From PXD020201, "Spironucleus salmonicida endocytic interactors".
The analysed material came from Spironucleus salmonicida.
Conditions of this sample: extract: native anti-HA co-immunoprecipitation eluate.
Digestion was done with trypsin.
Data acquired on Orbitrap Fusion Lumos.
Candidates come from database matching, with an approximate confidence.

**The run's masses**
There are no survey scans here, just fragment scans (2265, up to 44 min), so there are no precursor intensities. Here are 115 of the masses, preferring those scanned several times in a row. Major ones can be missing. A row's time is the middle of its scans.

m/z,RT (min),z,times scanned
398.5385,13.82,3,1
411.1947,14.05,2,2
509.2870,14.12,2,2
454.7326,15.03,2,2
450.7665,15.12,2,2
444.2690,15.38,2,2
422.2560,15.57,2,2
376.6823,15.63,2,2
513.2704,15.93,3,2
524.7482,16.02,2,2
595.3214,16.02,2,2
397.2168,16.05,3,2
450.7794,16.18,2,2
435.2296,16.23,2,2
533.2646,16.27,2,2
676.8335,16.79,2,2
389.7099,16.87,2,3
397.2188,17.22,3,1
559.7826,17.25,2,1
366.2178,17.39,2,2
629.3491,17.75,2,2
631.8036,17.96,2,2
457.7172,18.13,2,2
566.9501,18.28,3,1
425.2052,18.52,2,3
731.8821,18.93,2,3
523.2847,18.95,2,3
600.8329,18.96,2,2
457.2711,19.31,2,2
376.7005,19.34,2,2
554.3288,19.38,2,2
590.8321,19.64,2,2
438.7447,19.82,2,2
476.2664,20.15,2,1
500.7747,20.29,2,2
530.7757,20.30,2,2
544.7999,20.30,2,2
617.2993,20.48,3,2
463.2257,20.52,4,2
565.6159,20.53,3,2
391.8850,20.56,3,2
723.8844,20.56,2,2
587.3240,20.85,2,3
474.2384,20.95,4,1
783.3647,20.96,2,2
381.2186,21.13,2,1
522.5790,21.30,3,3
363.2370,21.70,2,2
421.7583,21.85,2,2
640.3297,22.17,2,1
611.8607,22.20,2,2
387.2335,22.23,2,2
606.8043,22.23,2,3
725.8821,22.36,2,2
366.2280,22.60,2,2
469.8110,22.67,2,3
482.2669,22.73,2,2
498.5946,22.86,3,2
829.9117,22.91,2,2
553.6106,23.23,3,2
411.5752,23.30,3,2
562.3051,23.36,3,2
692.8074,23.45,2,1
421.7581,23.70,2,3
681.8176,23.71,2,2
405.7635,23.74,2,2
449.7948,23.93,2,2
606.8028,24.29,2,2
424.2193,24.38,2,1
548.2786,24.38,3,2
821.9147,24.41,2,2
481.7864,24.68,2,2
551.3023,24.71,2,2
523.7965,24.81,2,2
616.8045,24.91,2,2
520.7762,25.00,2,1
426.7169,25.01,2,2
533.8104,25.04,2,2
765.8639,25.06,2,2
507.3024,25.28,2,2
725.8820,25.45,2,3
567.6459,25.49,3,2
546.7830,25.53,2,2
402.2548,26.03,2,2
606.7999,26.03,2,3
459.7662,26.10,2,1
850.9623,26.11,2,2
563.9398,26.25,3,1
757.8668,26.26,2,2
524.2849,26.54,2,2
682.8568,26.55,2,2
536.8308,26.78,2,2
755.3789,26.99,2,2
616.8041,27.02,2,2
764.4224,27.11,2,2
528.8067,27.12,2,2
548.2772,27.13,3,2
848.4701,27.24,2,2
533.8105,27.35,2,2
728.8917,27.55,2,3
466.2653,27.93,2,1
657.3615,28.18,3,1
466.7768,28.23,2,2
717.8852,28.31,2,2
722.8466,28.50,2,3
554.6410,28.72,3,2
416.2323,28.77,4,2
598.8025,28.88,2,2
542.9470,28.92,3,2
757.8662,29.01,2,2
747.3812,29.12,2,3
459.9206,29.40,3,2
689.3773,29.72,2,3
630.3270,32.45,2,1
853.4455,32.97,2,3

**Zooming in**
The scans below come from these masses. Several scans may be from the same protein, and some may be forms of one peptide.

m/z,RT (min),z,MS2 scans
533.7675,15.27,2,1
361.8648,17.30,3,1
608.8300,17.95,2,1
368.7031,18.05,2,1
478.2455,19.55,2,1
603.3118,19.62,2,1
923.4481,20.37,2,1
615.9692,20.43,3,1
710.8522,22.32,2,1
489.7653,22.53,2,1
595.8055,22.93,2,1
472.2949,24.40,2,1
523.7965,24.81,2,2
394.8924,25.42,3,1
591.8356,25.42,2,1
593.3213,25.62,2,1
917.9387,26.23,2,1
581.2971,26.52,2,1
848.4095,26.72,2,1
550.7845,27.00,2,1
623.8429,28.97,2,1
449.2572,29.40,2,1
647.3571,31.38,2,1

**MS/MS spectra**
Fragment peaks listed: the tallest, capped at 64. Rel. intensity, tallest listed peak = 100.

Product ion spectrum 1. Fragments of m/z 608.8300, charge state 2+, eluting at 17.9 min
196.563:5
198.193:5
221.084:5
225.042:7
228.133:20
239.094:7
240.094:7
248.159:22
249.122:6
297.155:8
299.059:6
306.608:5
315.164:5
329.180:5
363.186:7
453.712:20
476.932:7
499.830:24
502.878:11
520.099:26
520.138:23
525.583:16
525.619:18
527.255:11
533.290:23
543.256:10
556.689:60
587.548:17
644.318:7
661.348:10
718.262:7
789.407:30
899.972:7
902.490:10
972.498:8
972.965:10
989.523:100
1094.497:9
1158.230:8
Peak identities: 248.16 = y2 +TK | 363.19 = y3 +D | 533.29 = y5 +GI | 661.35 = y6 +Q | 789.41 = y7 +Q | 902.49 = y8 +I | 989.52 = y9 +S | 228.13 = b2 +VQ | 315.16 = b3 +S | 644.32 = y6-NH3 | 972.50 = y9-NH3 | 297.16 = b3-H2O | 329.18 = int. QSI
Proposed peptide: VQSIQQGIDTK
Posterior probability: 0.99
Competing matches: none
Protein: Uncharacterized protein (SS50377_17335, V6LFG1)

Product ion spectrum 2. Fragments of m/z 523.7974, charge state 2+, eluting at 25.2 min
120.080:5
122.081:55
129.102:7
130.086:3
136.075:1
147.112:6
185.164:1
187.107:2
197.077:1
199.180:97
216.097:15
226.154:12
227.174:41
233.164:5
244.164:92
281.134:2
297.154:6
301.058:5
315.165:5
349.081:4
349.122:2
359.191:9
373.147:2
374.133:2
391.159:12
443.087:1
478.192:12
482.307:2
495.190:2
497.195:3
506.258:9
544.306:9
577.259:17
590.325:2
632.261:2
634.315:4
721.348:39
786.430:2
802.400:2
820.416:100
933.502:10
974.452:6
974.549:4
Peak identities: 147.11 = y1 +K | 244.16 = y2 +P | 359.19 = y3 +D | 506.26 = y4 +F | 634.32 = y5 +Q | 721.35 = y6 +S | 820.42 = y7 +V | 933.50 = y8 +I | 227.17 = b2 +LI | 129.10 = y1-H2O | 130.09 = y1-NH3 | 226.15 = y2-H2O | 802.40 = y7-H2O | 199.18 = a2 | 187.11 = int. VS | 216.10 = int. SQ | 297.15 = int. VSQ-H2O | 315.17 = int. VSQ | 391.16 = int. QFD | 478.19 = int. SQFD | 120.08 = Imm-F
Proposed peptide: LIVSQFDPK
Posterior probability: 0.99
Competing matches: none
Protein: Intraflagellar transport protein 140 (SS50377_13118, V6LQJ6)

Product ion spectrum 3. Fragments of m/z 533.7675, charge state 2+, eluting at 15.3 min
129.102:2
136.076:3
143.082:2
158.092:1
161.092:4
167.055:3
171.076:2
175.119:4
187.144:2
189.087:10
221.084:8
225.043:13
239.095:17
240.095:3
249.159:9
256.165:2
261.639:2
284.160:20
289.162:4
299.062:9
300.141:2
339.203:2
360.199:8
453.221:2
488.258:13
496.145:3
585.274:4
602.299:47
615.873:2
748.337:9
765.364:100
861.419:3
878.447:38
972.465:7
Peak identities: 175.12 = y1 +R | 289.16 = y2 +N | 360.20 = y3 +A | 488.26 = y4 +Q | 602.30 = y5 +N | 765.36 = y6 +Y | 878.45 = y7 +I | 189.09 = b2 +ST | 158.09 = y1-NH3 | 585.27 = y5-NH3 | 748.34 = y6-NH3 | 861.42 = y7-NH3 | 171.08 = b2-H2O | 284.16 = b3-H2O | 161.09 = a2 | 136.08 = Imm-Y
Proposed peptide: STIYNQANR
Posterior probability: 0.99
Competing matches: none
Protein: Intraflagellar transport protein 140 (SS50377_13118, V6LQJ6)

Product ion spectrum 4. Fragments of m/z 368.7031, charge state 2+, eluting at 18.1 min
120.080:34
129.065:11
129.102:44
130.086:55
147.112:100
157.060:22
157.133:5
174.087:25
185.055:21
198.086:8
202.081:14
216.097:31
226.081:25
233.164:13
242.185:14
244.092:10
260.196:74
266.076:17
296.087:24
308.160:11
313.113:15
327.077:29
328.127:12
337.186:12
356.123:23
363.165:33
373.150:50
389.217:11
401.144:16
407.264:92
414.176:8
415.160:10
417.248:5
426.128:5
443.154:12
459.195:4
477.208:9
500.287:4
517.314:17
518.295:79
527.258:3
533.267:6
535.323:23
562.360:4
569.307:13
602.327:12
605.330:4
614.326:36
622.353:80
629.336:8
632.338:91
Peak identities: 147.11 = y1 +K | 260.20 = y2 +L | 407.26 = y3 +F | 535.32 = y4 +Q | 202.08 = b3 +SGG | 477.21 = b5 +QF | 129.10 = y1-H2O | 130.09 = y1-NH3 | 242.19 = y2-H2O | 517.31 = y4-H2O | 518.30 = y4-NH3 | 632.34 = y6-NH3 | 313.11 = b4-NH3 | 459.20 = b5-H2O | 174.09 = a3 | 389.22 = int. QFL | 120.08 = Imm-F
Proposed peptide: SGGQFLK
Posterior probability: 0.55
Competing matches: other, 0.45
Protein: WD40 repeat protein (SS50377_13833, V6LNI9), if the peptide is right

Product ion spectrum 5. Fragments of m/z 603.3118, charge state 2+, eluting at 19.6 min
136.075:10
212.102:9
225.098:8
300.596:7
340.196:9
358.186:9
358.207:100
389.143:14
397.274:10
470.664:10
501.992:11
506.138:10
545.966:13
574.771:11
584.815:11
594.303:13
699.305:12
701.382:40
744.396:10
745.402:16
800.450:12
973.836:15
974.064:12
Peak identities: 358.21 = y3 +PNK | 701.38 = y6 +ETI | 800.45 = y7 +V | 340.20 = y3-H2O | 225.10 = b2-H2O | 389.14 = b3-NH3 | 594.30 = precursor-H2O++ | 212.10 = int. PN | 136.08 = Imm-Y
Proposed peptide: QNYVETIPNK
Posterior probability: 0.90
Competing matches: none
Protein: Pyruvate-flavodoxin oxidoreductase 4 (SS50377_12070, K7R8N0)

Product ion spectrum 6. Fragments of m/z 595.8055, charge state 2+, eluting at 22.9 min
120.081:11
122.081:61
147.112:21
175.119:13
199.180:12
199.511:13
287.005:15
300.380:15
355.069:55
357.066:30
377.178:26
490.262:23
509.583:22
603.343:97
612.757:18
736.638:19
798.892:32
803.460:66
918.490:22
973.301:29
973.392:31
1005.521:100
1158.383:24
Peak identities: 175.12 = y1 +R | 377.18 = y3 +SD | 490.26 = y4 +L | 603.34 = y5 +L | 803.46 = y7 +SI | 918.49 = y8 +D | 1005.52 = y9 +S
Proposed peptide: ANSDSILLSDR
Posterior probability: 0.99
Competing matches: none
Protein: Intraflagellar transport protein 140 (SS50377_13118, V6LQJ6)

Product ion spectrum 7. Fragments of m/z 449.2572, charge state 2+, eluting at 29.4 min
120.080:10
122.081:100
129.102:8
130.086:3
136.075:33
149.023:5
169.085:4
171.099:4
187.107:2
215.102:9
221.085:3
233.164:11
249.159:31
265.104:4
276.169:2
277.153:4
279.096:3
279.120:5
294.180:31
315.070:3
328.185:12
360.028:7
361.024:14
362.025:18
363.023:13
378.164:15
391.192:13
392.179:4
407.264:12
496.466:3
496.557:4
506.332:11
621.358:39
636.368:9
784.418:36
Peak identities: 294.18 = y2 +FK | 407.26 = y3 +L | 506.33 = y4 +V | 621.36 = y5 +D | 784.42 = y6 +Y | 277.15 = b2 +LY | 392.18 = b3 +D | 129.10 = y1-H2O | 130.09 = y1-NH3 | 276.17 = y2-H2O | 249.16 = a2 | 187.11 = int. DV-CO | 215.10 = int. DV | 279.10 = int. YD | 328.19 = int. DVL | 378.16 = int. YDV | 120.08 = Imm-F | 136.08 = Imm-Y
Proposed peptide: LYDVLFK
Posterior probability: 0.99
Competing matches: none
Protein: glutamine--tRNA ligase (SS50377_18464, V6LCI5)

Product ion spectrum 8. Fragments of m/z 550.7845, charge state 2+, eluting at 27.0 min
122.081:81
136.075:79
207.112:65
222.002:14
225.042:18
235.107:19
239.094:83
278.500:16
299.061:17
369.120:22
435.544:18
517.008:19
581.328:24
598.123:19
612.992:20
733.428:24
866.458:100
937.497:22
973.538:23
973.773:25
Peak identities: 581.33 = y5 | 866.46 = y8 +DAV | 937.50 = y9 +A | 235.11 = b2 +YA | 733.43 = y7-H2O | 207.11 = a2 | 136.08 = Imm-Y
Proposed peptide: YADAVSFLSK
Posterior probability: 0.90
Competing matches: none
Protein: WD40 repeat protein (SS50377_12331, V6LV98)

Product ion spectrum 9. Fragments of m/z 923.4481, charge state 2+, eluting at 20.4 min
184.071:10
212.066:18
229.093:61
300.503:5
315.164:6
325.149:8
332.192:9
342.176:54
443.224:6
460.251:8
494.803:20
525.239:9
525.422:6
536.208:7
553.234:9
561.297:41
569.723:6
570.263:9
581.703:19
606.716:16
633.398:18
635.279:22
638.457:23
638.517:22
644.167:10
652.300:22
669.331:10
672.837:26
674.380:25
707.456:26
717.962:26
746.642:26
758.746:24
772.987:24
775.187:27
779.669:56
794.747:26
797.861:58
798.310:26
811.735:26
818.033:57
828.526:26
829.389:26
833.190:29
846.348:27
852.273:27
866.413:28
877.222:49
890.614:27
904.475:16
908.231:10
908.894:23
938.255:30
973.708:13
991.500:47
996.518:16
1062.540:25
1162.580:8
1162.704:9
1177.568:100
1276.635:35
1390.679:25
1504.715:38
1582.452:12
Peak identities: 332.19 = y3 +NAK | 460.25 = y4 +Q | 561.30 = y5 +T | 674.38 = y6 +L | 904.48 = y8 +ET | 991.50 = y9 +S | 1062.54 = y10 +A | 1177.57 = y11 +D | 1276.64 = y12 +V | 1390.68 = y13 +N | 1504.72 = y14 +N | 229.09 = b2 +NN | 342.18 = b3 +L | 570.26 = b5 +NN | 669.33 = b6 +V | 315.16 = y3-NH3 | 443.22 = y4-NH3 | 212.07 = b2-NH3 | 325.15 = b3-NH3 | 553.23 = b5-NH3 | 652.30 = b6-NH3
Proposed peptide: NNLNNVDASETLTQNAK
Posterior probability: 0.99
Competing matches: none
Protein: Intraflagellar transport protein 140 (SS50377_13118, V6LQJ6)

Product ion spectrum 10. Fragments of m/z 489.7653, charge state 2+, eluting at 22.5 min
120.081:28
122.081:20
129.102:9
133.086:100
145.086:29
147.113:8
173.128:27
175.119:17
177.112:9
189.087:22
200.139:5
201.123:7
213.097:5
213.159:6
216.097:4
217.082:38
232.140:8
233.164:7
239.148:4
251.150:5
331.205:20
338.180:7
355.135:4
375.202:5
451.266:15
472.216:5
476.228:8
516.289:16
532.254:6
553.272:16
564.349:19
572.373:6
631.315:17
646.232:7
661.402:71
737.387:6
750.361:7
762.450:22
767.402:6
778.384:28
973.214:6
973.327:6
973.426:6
Peak identities: 175.12 = y1 +R | 338.18 = y2 +Y | 451.27 = y3 +I | 564.35 = y4 +L | 661.40 = y5 +P | 331.21 = y5++ | 762.45 = y6 +T | 217.08 = b2 +SE | 189.09 = a2
Proposed peptide: SETPLIYR
Posterior probability: 0.99
Competing matches: none
Protein: isoleucine--tRNA ligase (SS50377_15466, V6LIT6)

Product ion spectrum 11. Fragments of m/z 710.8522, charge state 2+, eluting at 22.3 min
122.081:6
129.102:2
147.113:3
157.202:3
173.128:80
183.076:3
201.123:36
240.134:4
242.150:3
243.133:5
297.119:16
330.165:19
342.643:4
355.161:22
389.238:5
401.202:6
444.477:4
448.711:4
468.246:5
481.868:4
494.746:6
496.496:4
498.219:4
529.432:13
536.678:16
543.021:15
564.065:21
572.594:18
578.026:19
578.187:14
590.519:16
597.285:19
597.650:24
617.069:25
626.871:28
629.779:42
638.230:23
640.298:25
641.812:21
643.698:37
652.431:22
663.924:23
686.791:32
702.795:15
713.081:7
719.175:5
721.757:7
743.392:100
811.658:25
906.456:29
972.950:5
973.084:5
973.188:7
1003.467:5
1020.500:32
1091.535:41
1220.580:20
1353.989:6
Peak identities: 147.11 = y1 +K | 389.24 = y3 +LE | 743.39 = y6 +PEQ | 906.46 = y7 +Y | 1020.50 = y8 +N | 1091.54 = y9 +A | 1220.58 = y10 +E | 201.12 = b2 +SL | 330.17 = b3 +E | 401.20 = b4 +A | 129.10 = y1-H2O | 1003.47 = y8-NH3 | 498.22 = b5-NH3 | 173.13 = a2 | 355.16 = int. PEQ | 468.25 = int. PEQL | 597.29 = int. PEQLE
Proposed peptide: SLEANYPEQLEK
Posterior probability: 0.99
Competing matches: none
Protein: Dynein heavy chain (SS50377_17728, V6LDY3)

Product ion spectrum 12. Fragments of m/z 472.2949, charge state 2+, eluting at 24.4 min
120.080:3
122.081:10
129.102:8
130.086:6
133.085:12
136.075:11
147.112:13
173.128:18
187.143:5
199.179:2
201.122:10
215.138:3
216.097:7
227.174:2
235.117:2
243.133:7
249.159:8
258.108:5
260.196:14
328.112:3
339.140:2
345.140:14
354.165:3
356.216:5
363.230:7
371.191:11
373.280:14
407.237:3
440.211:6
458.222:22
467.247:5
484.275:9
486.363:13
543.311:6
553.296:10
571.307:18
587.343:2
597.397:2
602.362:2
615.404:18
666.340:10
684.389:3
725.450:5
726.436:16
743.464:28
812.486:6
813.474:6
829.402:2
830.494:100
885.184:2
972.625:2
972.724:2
Peak identities: 147.11 = y1 +K | 260.20 = y2 +I | 373.28 = y3 +L | 486.36 = y4 +L | 615.40 = y5 +E | 743.46 = y6 +Q | 830.49 = y7 +S | 201.12 = b2 +IS | 458.22 = b4 +QE | 571.31 = b5 +L | 684.39 = b6 +L | 129.10 = y1-H2O | 130.09 = y1-NH3 | 597.40 = y5-H2O | 725.45 = y6-H2O | 726.44 = y6-NH3 | 363.23 = y6-H2O++ | 812.49 = y7-H2O | 813.47 = y7-NH3 | 407.24 = y7-NH3++ | 440.21 = b4-H2O | 553.30 = b5-H2O | 173.13 = a2 | 543.31 = a5 | 199.18 = int. LL-CO | 215.14 = int. EL-CO | 216.10 = int. SQ | 227.17 = int. LL | 243.13 = int. EL | 258.11 = int. QE | 345.14 = int. SQE | 356.22 = int. ELL | 371.19 = int. QEL | 484.28 = int. QELL
Proposed peptide: ISQELLIK
Posterior probability: 0.99
Competing matches: none
Protein: Intraflagellar transport protein 140 (SS50377_13118, V6LQJ6)

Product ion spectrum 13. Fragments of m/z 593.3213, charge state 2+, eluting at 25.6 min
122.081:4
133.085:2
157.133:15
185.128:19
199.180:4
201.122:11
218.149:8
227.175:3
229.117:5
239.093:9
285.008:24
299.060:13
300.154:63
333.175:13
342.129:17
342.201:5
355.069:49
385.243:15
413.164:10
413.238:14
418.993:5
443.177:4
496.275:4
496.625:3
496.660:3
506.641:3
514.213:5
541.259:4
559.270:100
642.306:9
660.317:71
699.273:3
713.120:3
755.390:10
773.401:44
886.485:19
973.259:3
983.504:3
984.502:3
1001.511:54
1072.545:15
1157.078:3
Peak identities: 218.15 = y2 +AK | 333.18 = y3 +D | 559.27 = y5 +PE | 660.32 = y6 +T | 773.40 = y7 +L | 886.49 = y8 +L | 1001.51 = y9 +D | 1072.55 = y10 +A | 185.13 = b2 +LA | 300.15 = b3 +D | 413.24 = b4 +L | 201.12 = y2-NH3 | 541.26 = y5-H2O | 642.31 = y6-H2O | 755.39 = y7-H2O | 983.50 = y9-H2O | 157.13 = a2 | 385.24 = a4 | 199.18 = int. LL-CO | 227.18 = int. LL | 229.12 = int. DL | 342.13 = int. PED | 342.20 = int. DLL | 413.16 = int. PEDA | 443.18 = int. TPED | 984.50 = y9-H2O isotope
Proposed peptide: LADLLTPEDAK
Posterior probability: 0.99
Competing matches: none
Protein: Intraflagellar transport protein 140 (SS50377_13118, V6LQJ6)

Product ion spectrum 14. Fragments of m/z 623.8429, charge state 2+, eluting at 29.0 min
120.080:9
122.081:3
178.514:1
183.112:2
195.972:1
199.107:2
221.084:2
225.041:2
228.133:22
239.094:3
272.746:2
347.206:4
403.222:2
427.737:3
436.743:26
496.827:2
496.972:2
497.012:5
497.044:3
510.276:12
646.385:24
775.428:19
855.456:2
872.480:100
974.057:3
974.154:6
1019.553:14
Peak identities: 646.39 = y6 | 775.43 = y7 +E | 872.48 = y8 +P | 436.74 = y8++ | 1019.55 = y9 +F | 510.28 = y9++ | 228.13 = b3 +AGV | 855.46 = y8-NH3 | 427.74 = y8-H2O++ | 120.08 = Imm-F
Proposed peptide: AGVFPEGSLTLR
Posterior probability: 0.90
Competing matches: none
Protein: glutamine--tRNA ligase (SS50377_18464, V6LCI5)

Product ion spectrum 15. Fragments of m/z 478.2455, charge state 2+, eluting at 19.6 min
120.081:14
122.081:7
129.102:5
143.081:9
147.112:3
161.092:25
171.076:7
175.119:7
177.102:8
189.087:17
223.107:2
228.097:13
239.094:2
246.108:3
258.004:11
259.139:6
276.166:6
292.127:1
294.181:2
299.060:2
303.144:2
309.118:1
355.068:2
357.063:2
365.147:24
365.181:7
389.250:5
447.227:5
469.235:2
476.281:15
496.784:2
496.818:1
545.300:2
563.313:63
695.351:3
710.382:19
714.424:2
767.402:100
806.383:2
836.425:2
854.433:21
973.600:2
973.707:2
Peak identities: 175.12 = y1 +R | 276.17 = y2 +T | 389.25 = y3 +I | 476.28 = y4 +S | 563.31 = y5 +S | 710.38 = y6 +F | 767.40 = y7 +G | 854.43 = y8 +S | 189.09 = b2 +TS | 246.11 = b3 +G | 259.14 = y2-NH3 | 545.30 = y5-H2O | 836.43 = y8-H2O | 171.08 = b2-H2O | 228.10 = b3-H2O | 161.09 = a2 | 469.24 = precursor-H2O++ | 292.13 = int. SGF | 120.08 = Imm-F
Proposed peptide: TSGFSSITR
Posterior probability: 0.99
Competing matches: none
Protein: Intraflagellar transport protein 140 (SS50377_13118, V6LQJ6)

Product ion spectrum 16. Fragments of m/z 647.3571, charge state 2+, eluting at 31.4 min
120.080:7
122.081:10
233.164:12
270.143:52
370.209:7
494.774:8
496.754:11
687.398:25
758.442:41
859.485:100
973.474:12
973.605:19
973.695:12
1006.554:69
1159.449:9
Peak identities: 687.40 = y6 | 758.44 = y7 +A | 859.49 = y8 +T | 1006.55 = y9 +F | 494.77 = y9-H2O++ | 270.14 = b3-H2O | 370.21 = int. AANL | 120.08 = Imm-F
Proposed peptide: SSLFTAANLLEK
Posterior probability: 0.90
Competing matches: none
Protein: Intraflagellar transport protein 140 (SS50377_13118, V6LQJ6)

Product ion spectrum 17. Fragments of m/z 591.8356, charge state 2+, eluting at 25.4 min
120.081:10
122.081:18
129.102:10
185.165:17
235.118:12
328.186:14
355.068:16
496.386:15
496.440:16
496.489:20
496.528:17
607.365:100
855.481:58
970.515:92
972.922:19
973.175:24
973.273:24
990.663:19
Peak identities: 607.37 = y5 | 855.48 = y7 +FT | 970.52 = y8 +D | 328.19 = b3 +VLD | 185.17 = a2 | 235.12 = int. PH | 120.08 = Imm-F
Proposed peptide: VLDFTPHVVR
Posterior probability: 0.90
Competing matches: none
Protein: Intraflagellar transport protein 140 (SS50377_13118, V6LQJ6)

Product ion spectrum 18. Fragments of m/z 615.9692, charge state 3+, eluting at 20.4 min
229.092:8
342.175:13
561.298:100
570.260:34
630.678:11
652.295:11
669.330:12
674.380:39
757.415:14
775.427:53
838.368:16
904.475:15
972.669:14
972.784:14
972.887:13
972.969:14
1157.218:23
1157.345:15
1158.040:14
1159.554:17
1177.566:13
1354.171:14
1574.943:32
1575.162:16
Same neutral mass as scan 9, in a different charge state and at about the same time. Recurring here: that scan's b2, b3, b5, b6, y5, y6, y8 and y11.
Peak identities: 561.30 = y5 | 674.38 = y6 +L | 775.43 = y7 +T | 904.48 = y8 +E | 1177.57 = y11 +DAS | 229.09 = b2 +NN | 342.18 = b3 +L | 570.26 = b5 +NN | 669.33 = b6 +V | 757.42 = y7-H2O | 1159.55 = y11-H2O | 838.37 = b8-NH3
Proposed peptide: NNLNNVDASETLTQNAK
Posterior probability: 0.99
Competing matches: none
Protein: Intraflagellar transport protein 140 (SS50377_13118, V6LQJ6)

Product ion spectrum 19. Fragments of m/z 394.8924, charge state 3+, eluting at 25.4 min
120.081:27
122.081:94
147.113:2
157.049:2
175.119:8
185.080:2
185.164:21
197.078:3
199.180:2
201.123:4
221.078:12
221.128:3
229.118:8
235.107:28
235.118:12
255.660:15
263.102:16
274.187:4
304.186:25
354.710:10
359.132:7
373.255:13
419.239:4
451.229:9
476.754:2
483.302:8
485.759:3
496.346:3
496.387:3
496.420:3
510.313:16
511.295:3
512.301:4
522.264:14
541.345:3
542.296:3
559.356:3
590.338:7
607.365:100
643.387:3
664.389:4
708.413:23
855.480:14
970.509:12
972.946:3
Same neutral mass as scan 17, at another charge and at about the same time. Shared peaks include that scan's y5, y7 and y8.
Peak identities: 175.12 = y1 +R | 274.19 = y2 +V | 373.26 = y3 +V | 510.31 = y4 +H | 255.66 = y4++ | 607.37 = y5 +P | 304.19 = y5++ | 708.41 = y6 +T | 354.71 = y6++ | 855.48 = y7 +F | 970.51 = y8 +D | 485.76 = y8++ | 542.30 = y9++ +L | 590.34 = y5-NH3 | 419.24 = y7-H2O++ | 476.75 = y8-H2O++ | 185.16 = a2 | 201.12 = int. LD-CO | 229.12 = int. LD | 235.11 = int. DF-CO | 235.12 = int. PH | 263.10 = int. DF | 120.08 = Imm-F
Proposed peptide: VLDFTPHVVR
Posterior probability: 0.99
Competing matches: none
Protein: Intraflagellar transport protein 140 (SS50377_13118, V6LQJ6)

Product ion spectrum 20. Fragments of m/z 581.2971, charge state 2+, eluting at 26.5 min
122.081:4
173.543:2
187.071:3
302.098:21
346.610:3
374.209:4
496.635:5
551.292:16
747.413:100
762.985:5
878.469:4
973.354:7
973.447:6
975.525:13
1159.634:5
Peak identities: 551.29 = y5 | 747.41 = y7 +PV | 374.21 = y7++ | 975.53 = y9 +DL | 187.07 = b2 +GE | 302.10 = b3 +D
Proposed peptide: GEDLPVSAFAR
Posterior probability: 0.90
Competing matches: none
Protein: Pyruvate-flavodoxin oxidoreductase 4 (SS50377_12070, K7R8N0)

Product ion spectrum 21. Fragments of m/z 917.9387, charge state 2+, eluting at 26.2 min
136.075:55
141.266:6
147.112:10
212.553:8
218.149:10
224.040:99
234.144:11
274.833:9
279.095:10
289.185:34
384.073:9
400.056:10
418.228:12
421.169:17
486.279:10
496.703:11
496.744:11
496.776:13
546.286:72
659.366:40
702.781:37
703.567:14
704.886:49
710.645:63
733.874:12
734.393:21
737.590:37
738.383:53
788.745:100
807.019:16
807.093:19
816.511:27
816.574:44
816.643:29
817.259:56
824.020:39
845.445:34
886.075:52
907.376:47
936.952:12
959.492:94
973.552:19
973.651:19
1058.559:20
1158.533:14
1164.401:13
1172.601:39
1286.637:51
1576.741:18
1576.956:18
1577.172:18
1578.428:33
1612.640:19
Peak identities: 147.11 = y1 +K | 218.15 = y2 +A | 289.19 = y3 +A | 418.23 = y4 +E | 546.29 = y5 +Q | 659.37 = y6 +I | 845.45 = y7 +W | 959.49 = y8 +N | 1058.56 = y9 +V | 1172.60 = y10 +N | 1286.64 = y11 +N | 421.17 = b4 | 136.08 = Imm-Y
Proposed peptide: AAYDQNNVNWIQEAAK
Posterior probability: 0.99
Competing matches: none
Protein: Intraflagellar transport protein 140 (SS50377_13118, V6LQJ6)

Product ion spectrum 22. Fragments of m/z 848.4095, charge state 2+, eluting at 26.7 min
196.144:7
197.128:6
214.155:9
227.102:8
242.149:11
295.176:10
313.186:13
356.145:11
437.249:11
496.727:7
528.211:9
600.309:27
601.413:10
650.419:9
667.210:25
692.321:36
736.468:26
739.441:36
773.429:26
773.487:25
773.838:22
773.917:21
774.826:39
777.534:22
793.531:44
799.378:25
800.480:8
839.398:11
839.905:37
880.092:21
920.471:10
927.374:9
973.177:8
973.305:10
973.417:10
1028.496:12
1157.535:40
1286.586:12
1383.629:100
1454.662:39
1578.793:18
Peak identities: 437.25 = y3 +YVR | 600.31 = y4 +Y | 1028.50 = y7 +QNW | 1157.54 = y8 +E | 1286.59 = y9 +E | 1383.63 = y10 +P | 692.32 = y10++ | 1454.66 = y11 +A | 242.15 = b2 +QI | 313.19 = b3 +A | 295.18 = b3-H2O | 214.16 = a2 | 839.40 = precursor-H2O++ | 839.91 = precursor-NH3++ | 227.10 = int. PE | 356.15 = int. PEE
Proposed peptide: QIAPEEQNWYYVR
Posterior probability: 0.99
Competing matches: none
Protein: Ribosomal protein S19 (SS50377_15853, V6LKQ6)

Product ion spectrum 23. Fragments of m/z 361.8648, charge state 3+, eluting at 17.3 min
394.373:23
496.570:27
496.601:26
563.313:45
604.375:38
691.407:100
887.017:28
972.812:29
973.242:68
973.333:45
Peak identities: 604.38 = y5 | 691.41 = y6 +S
Proposed peptide: TSGFSSITRK
Posterior probability: 0.60
Competing matches: other, 0.40
Protein: Intraflagellar transport protein 140 (SS50377_13118, V6LQJ6), if the peptide is right

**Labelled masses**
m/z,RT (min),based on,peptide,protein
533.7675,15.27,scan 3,STIYNQANR,Intraflagellar transport protein 140 (V6LQJ6)
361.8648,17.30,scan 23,TSGFSSITRK (uncertain),"Intraflagellar transport protein 140 (V6LQJ6), if the peptide is right"
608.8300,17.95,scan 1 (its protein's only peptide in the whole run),VQSIQQGIDTK,Uncharacterized protein (V6LFG1) (rests on one peptide)
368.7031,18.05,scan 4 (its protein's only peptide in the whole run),SGGQFLK (uncertain),"WD40 repeat protein (V6LNI9), if the peptide is right (rests on one peptide)"
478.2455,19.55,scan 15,TSGFSSITR,Intraflagellar transport protein 140 (V6LQJ6)
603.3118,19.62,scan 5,QNYVETIPNK,Pyruvate-flavodoxin oxidoreductase 4 (K7R8N0)
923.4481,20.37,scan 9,NNLNNVDASETLTQNAK,Intraflagellar transport protein 140 (V6LQJ6)
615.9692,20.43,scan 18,NNLNNVDASETLTQNAK,Intraflagellar transport protein 140 (V6LQJ6)
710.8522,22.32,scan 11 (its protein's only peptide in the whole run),SLEANYPEQLEK,Dynein heavy chain (V6LDY3) (rests on one peptide)
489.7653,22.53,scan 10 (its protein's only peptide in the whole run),SETPLIYR,isoleucine--tRNA ligase (V6LIT6) (rests on one peptide)
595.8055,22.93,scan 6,ANSDSILLSDR,Intraflagellar transport protein 140 (V6LQJ6)
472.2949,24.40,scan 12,ISQELLIK,Intraflagellar transport protein 140 (V6LQJ6)
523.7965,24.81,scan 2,LIVSQFDPK,Intraflagellar transport protein 140 (V6LQJ6)
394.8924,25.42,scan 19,VLDFTPHVVR,Intraflagellar transport protein 140 (V6LQJ6)
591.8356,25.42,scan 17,VLDFTPHVVR,Intraflagellar transport protein 140 (V6LQJ6)
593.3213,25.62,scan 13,LADLLTPEDAK,Intraflagellar transport protein 140 (V6LQJ6)
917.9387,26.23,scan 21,AAYDQNNVNWIQEAAK,Intraflagellar transport protein 140 (V6LQJ6)
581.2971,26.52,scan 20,GEDLPVSAFAR,Pyruvate-flavodoxin oxidoreductase 4 (K7R8N0)
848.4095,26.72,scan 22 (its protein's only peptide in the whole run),QIAPEEQNWYYVR,Ribosomal protein S19 (V6LKQ6) (rests on one peptide)
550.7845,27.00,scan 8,YADAVSFLSK,WD40 repeat protein (V6LV98)
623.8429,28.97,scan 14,AGVFPEGSLTLR,glutamine--tRNA ligase (V6LCI5)
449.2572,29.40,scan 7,LYDVLFK,glutamine--tRNA ligase (V6LCI5)
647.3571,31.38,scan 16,SSLFTAANLLEK,Intraflagellar transport protein 140 (V6LQJ6)

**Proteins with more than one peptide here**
- Scans 2, 3, 6, 9, 12, 13, 15, 16, 17, 18, 19 and 21: 10 peptides of Intraflagellar transport protein 140 (SS50377_13118, V6LQJ6). These scans cover residues 123-131, 392-402, 725-734, 1031-1039, 1041-1049, 1116-1143, 1240-1247, 1300-1310 and 1486-1502 of its 1609 residues. Scan 23 may belong here too.
- Scans 5 and 20: 2 peptides of Pyruvate-flavodoxin oxidoreductase 4 (SS50377_12070, K7R8N0). These scans cover residues 664-674 and 795-804 of its 1186 residues.
- Scans 7 and 14: 2 peptides of glutamine--tRNA ligase (SS50377_18464, V6LCI5). These scans cover residues 329-340 and 640-646 of its 722 residues.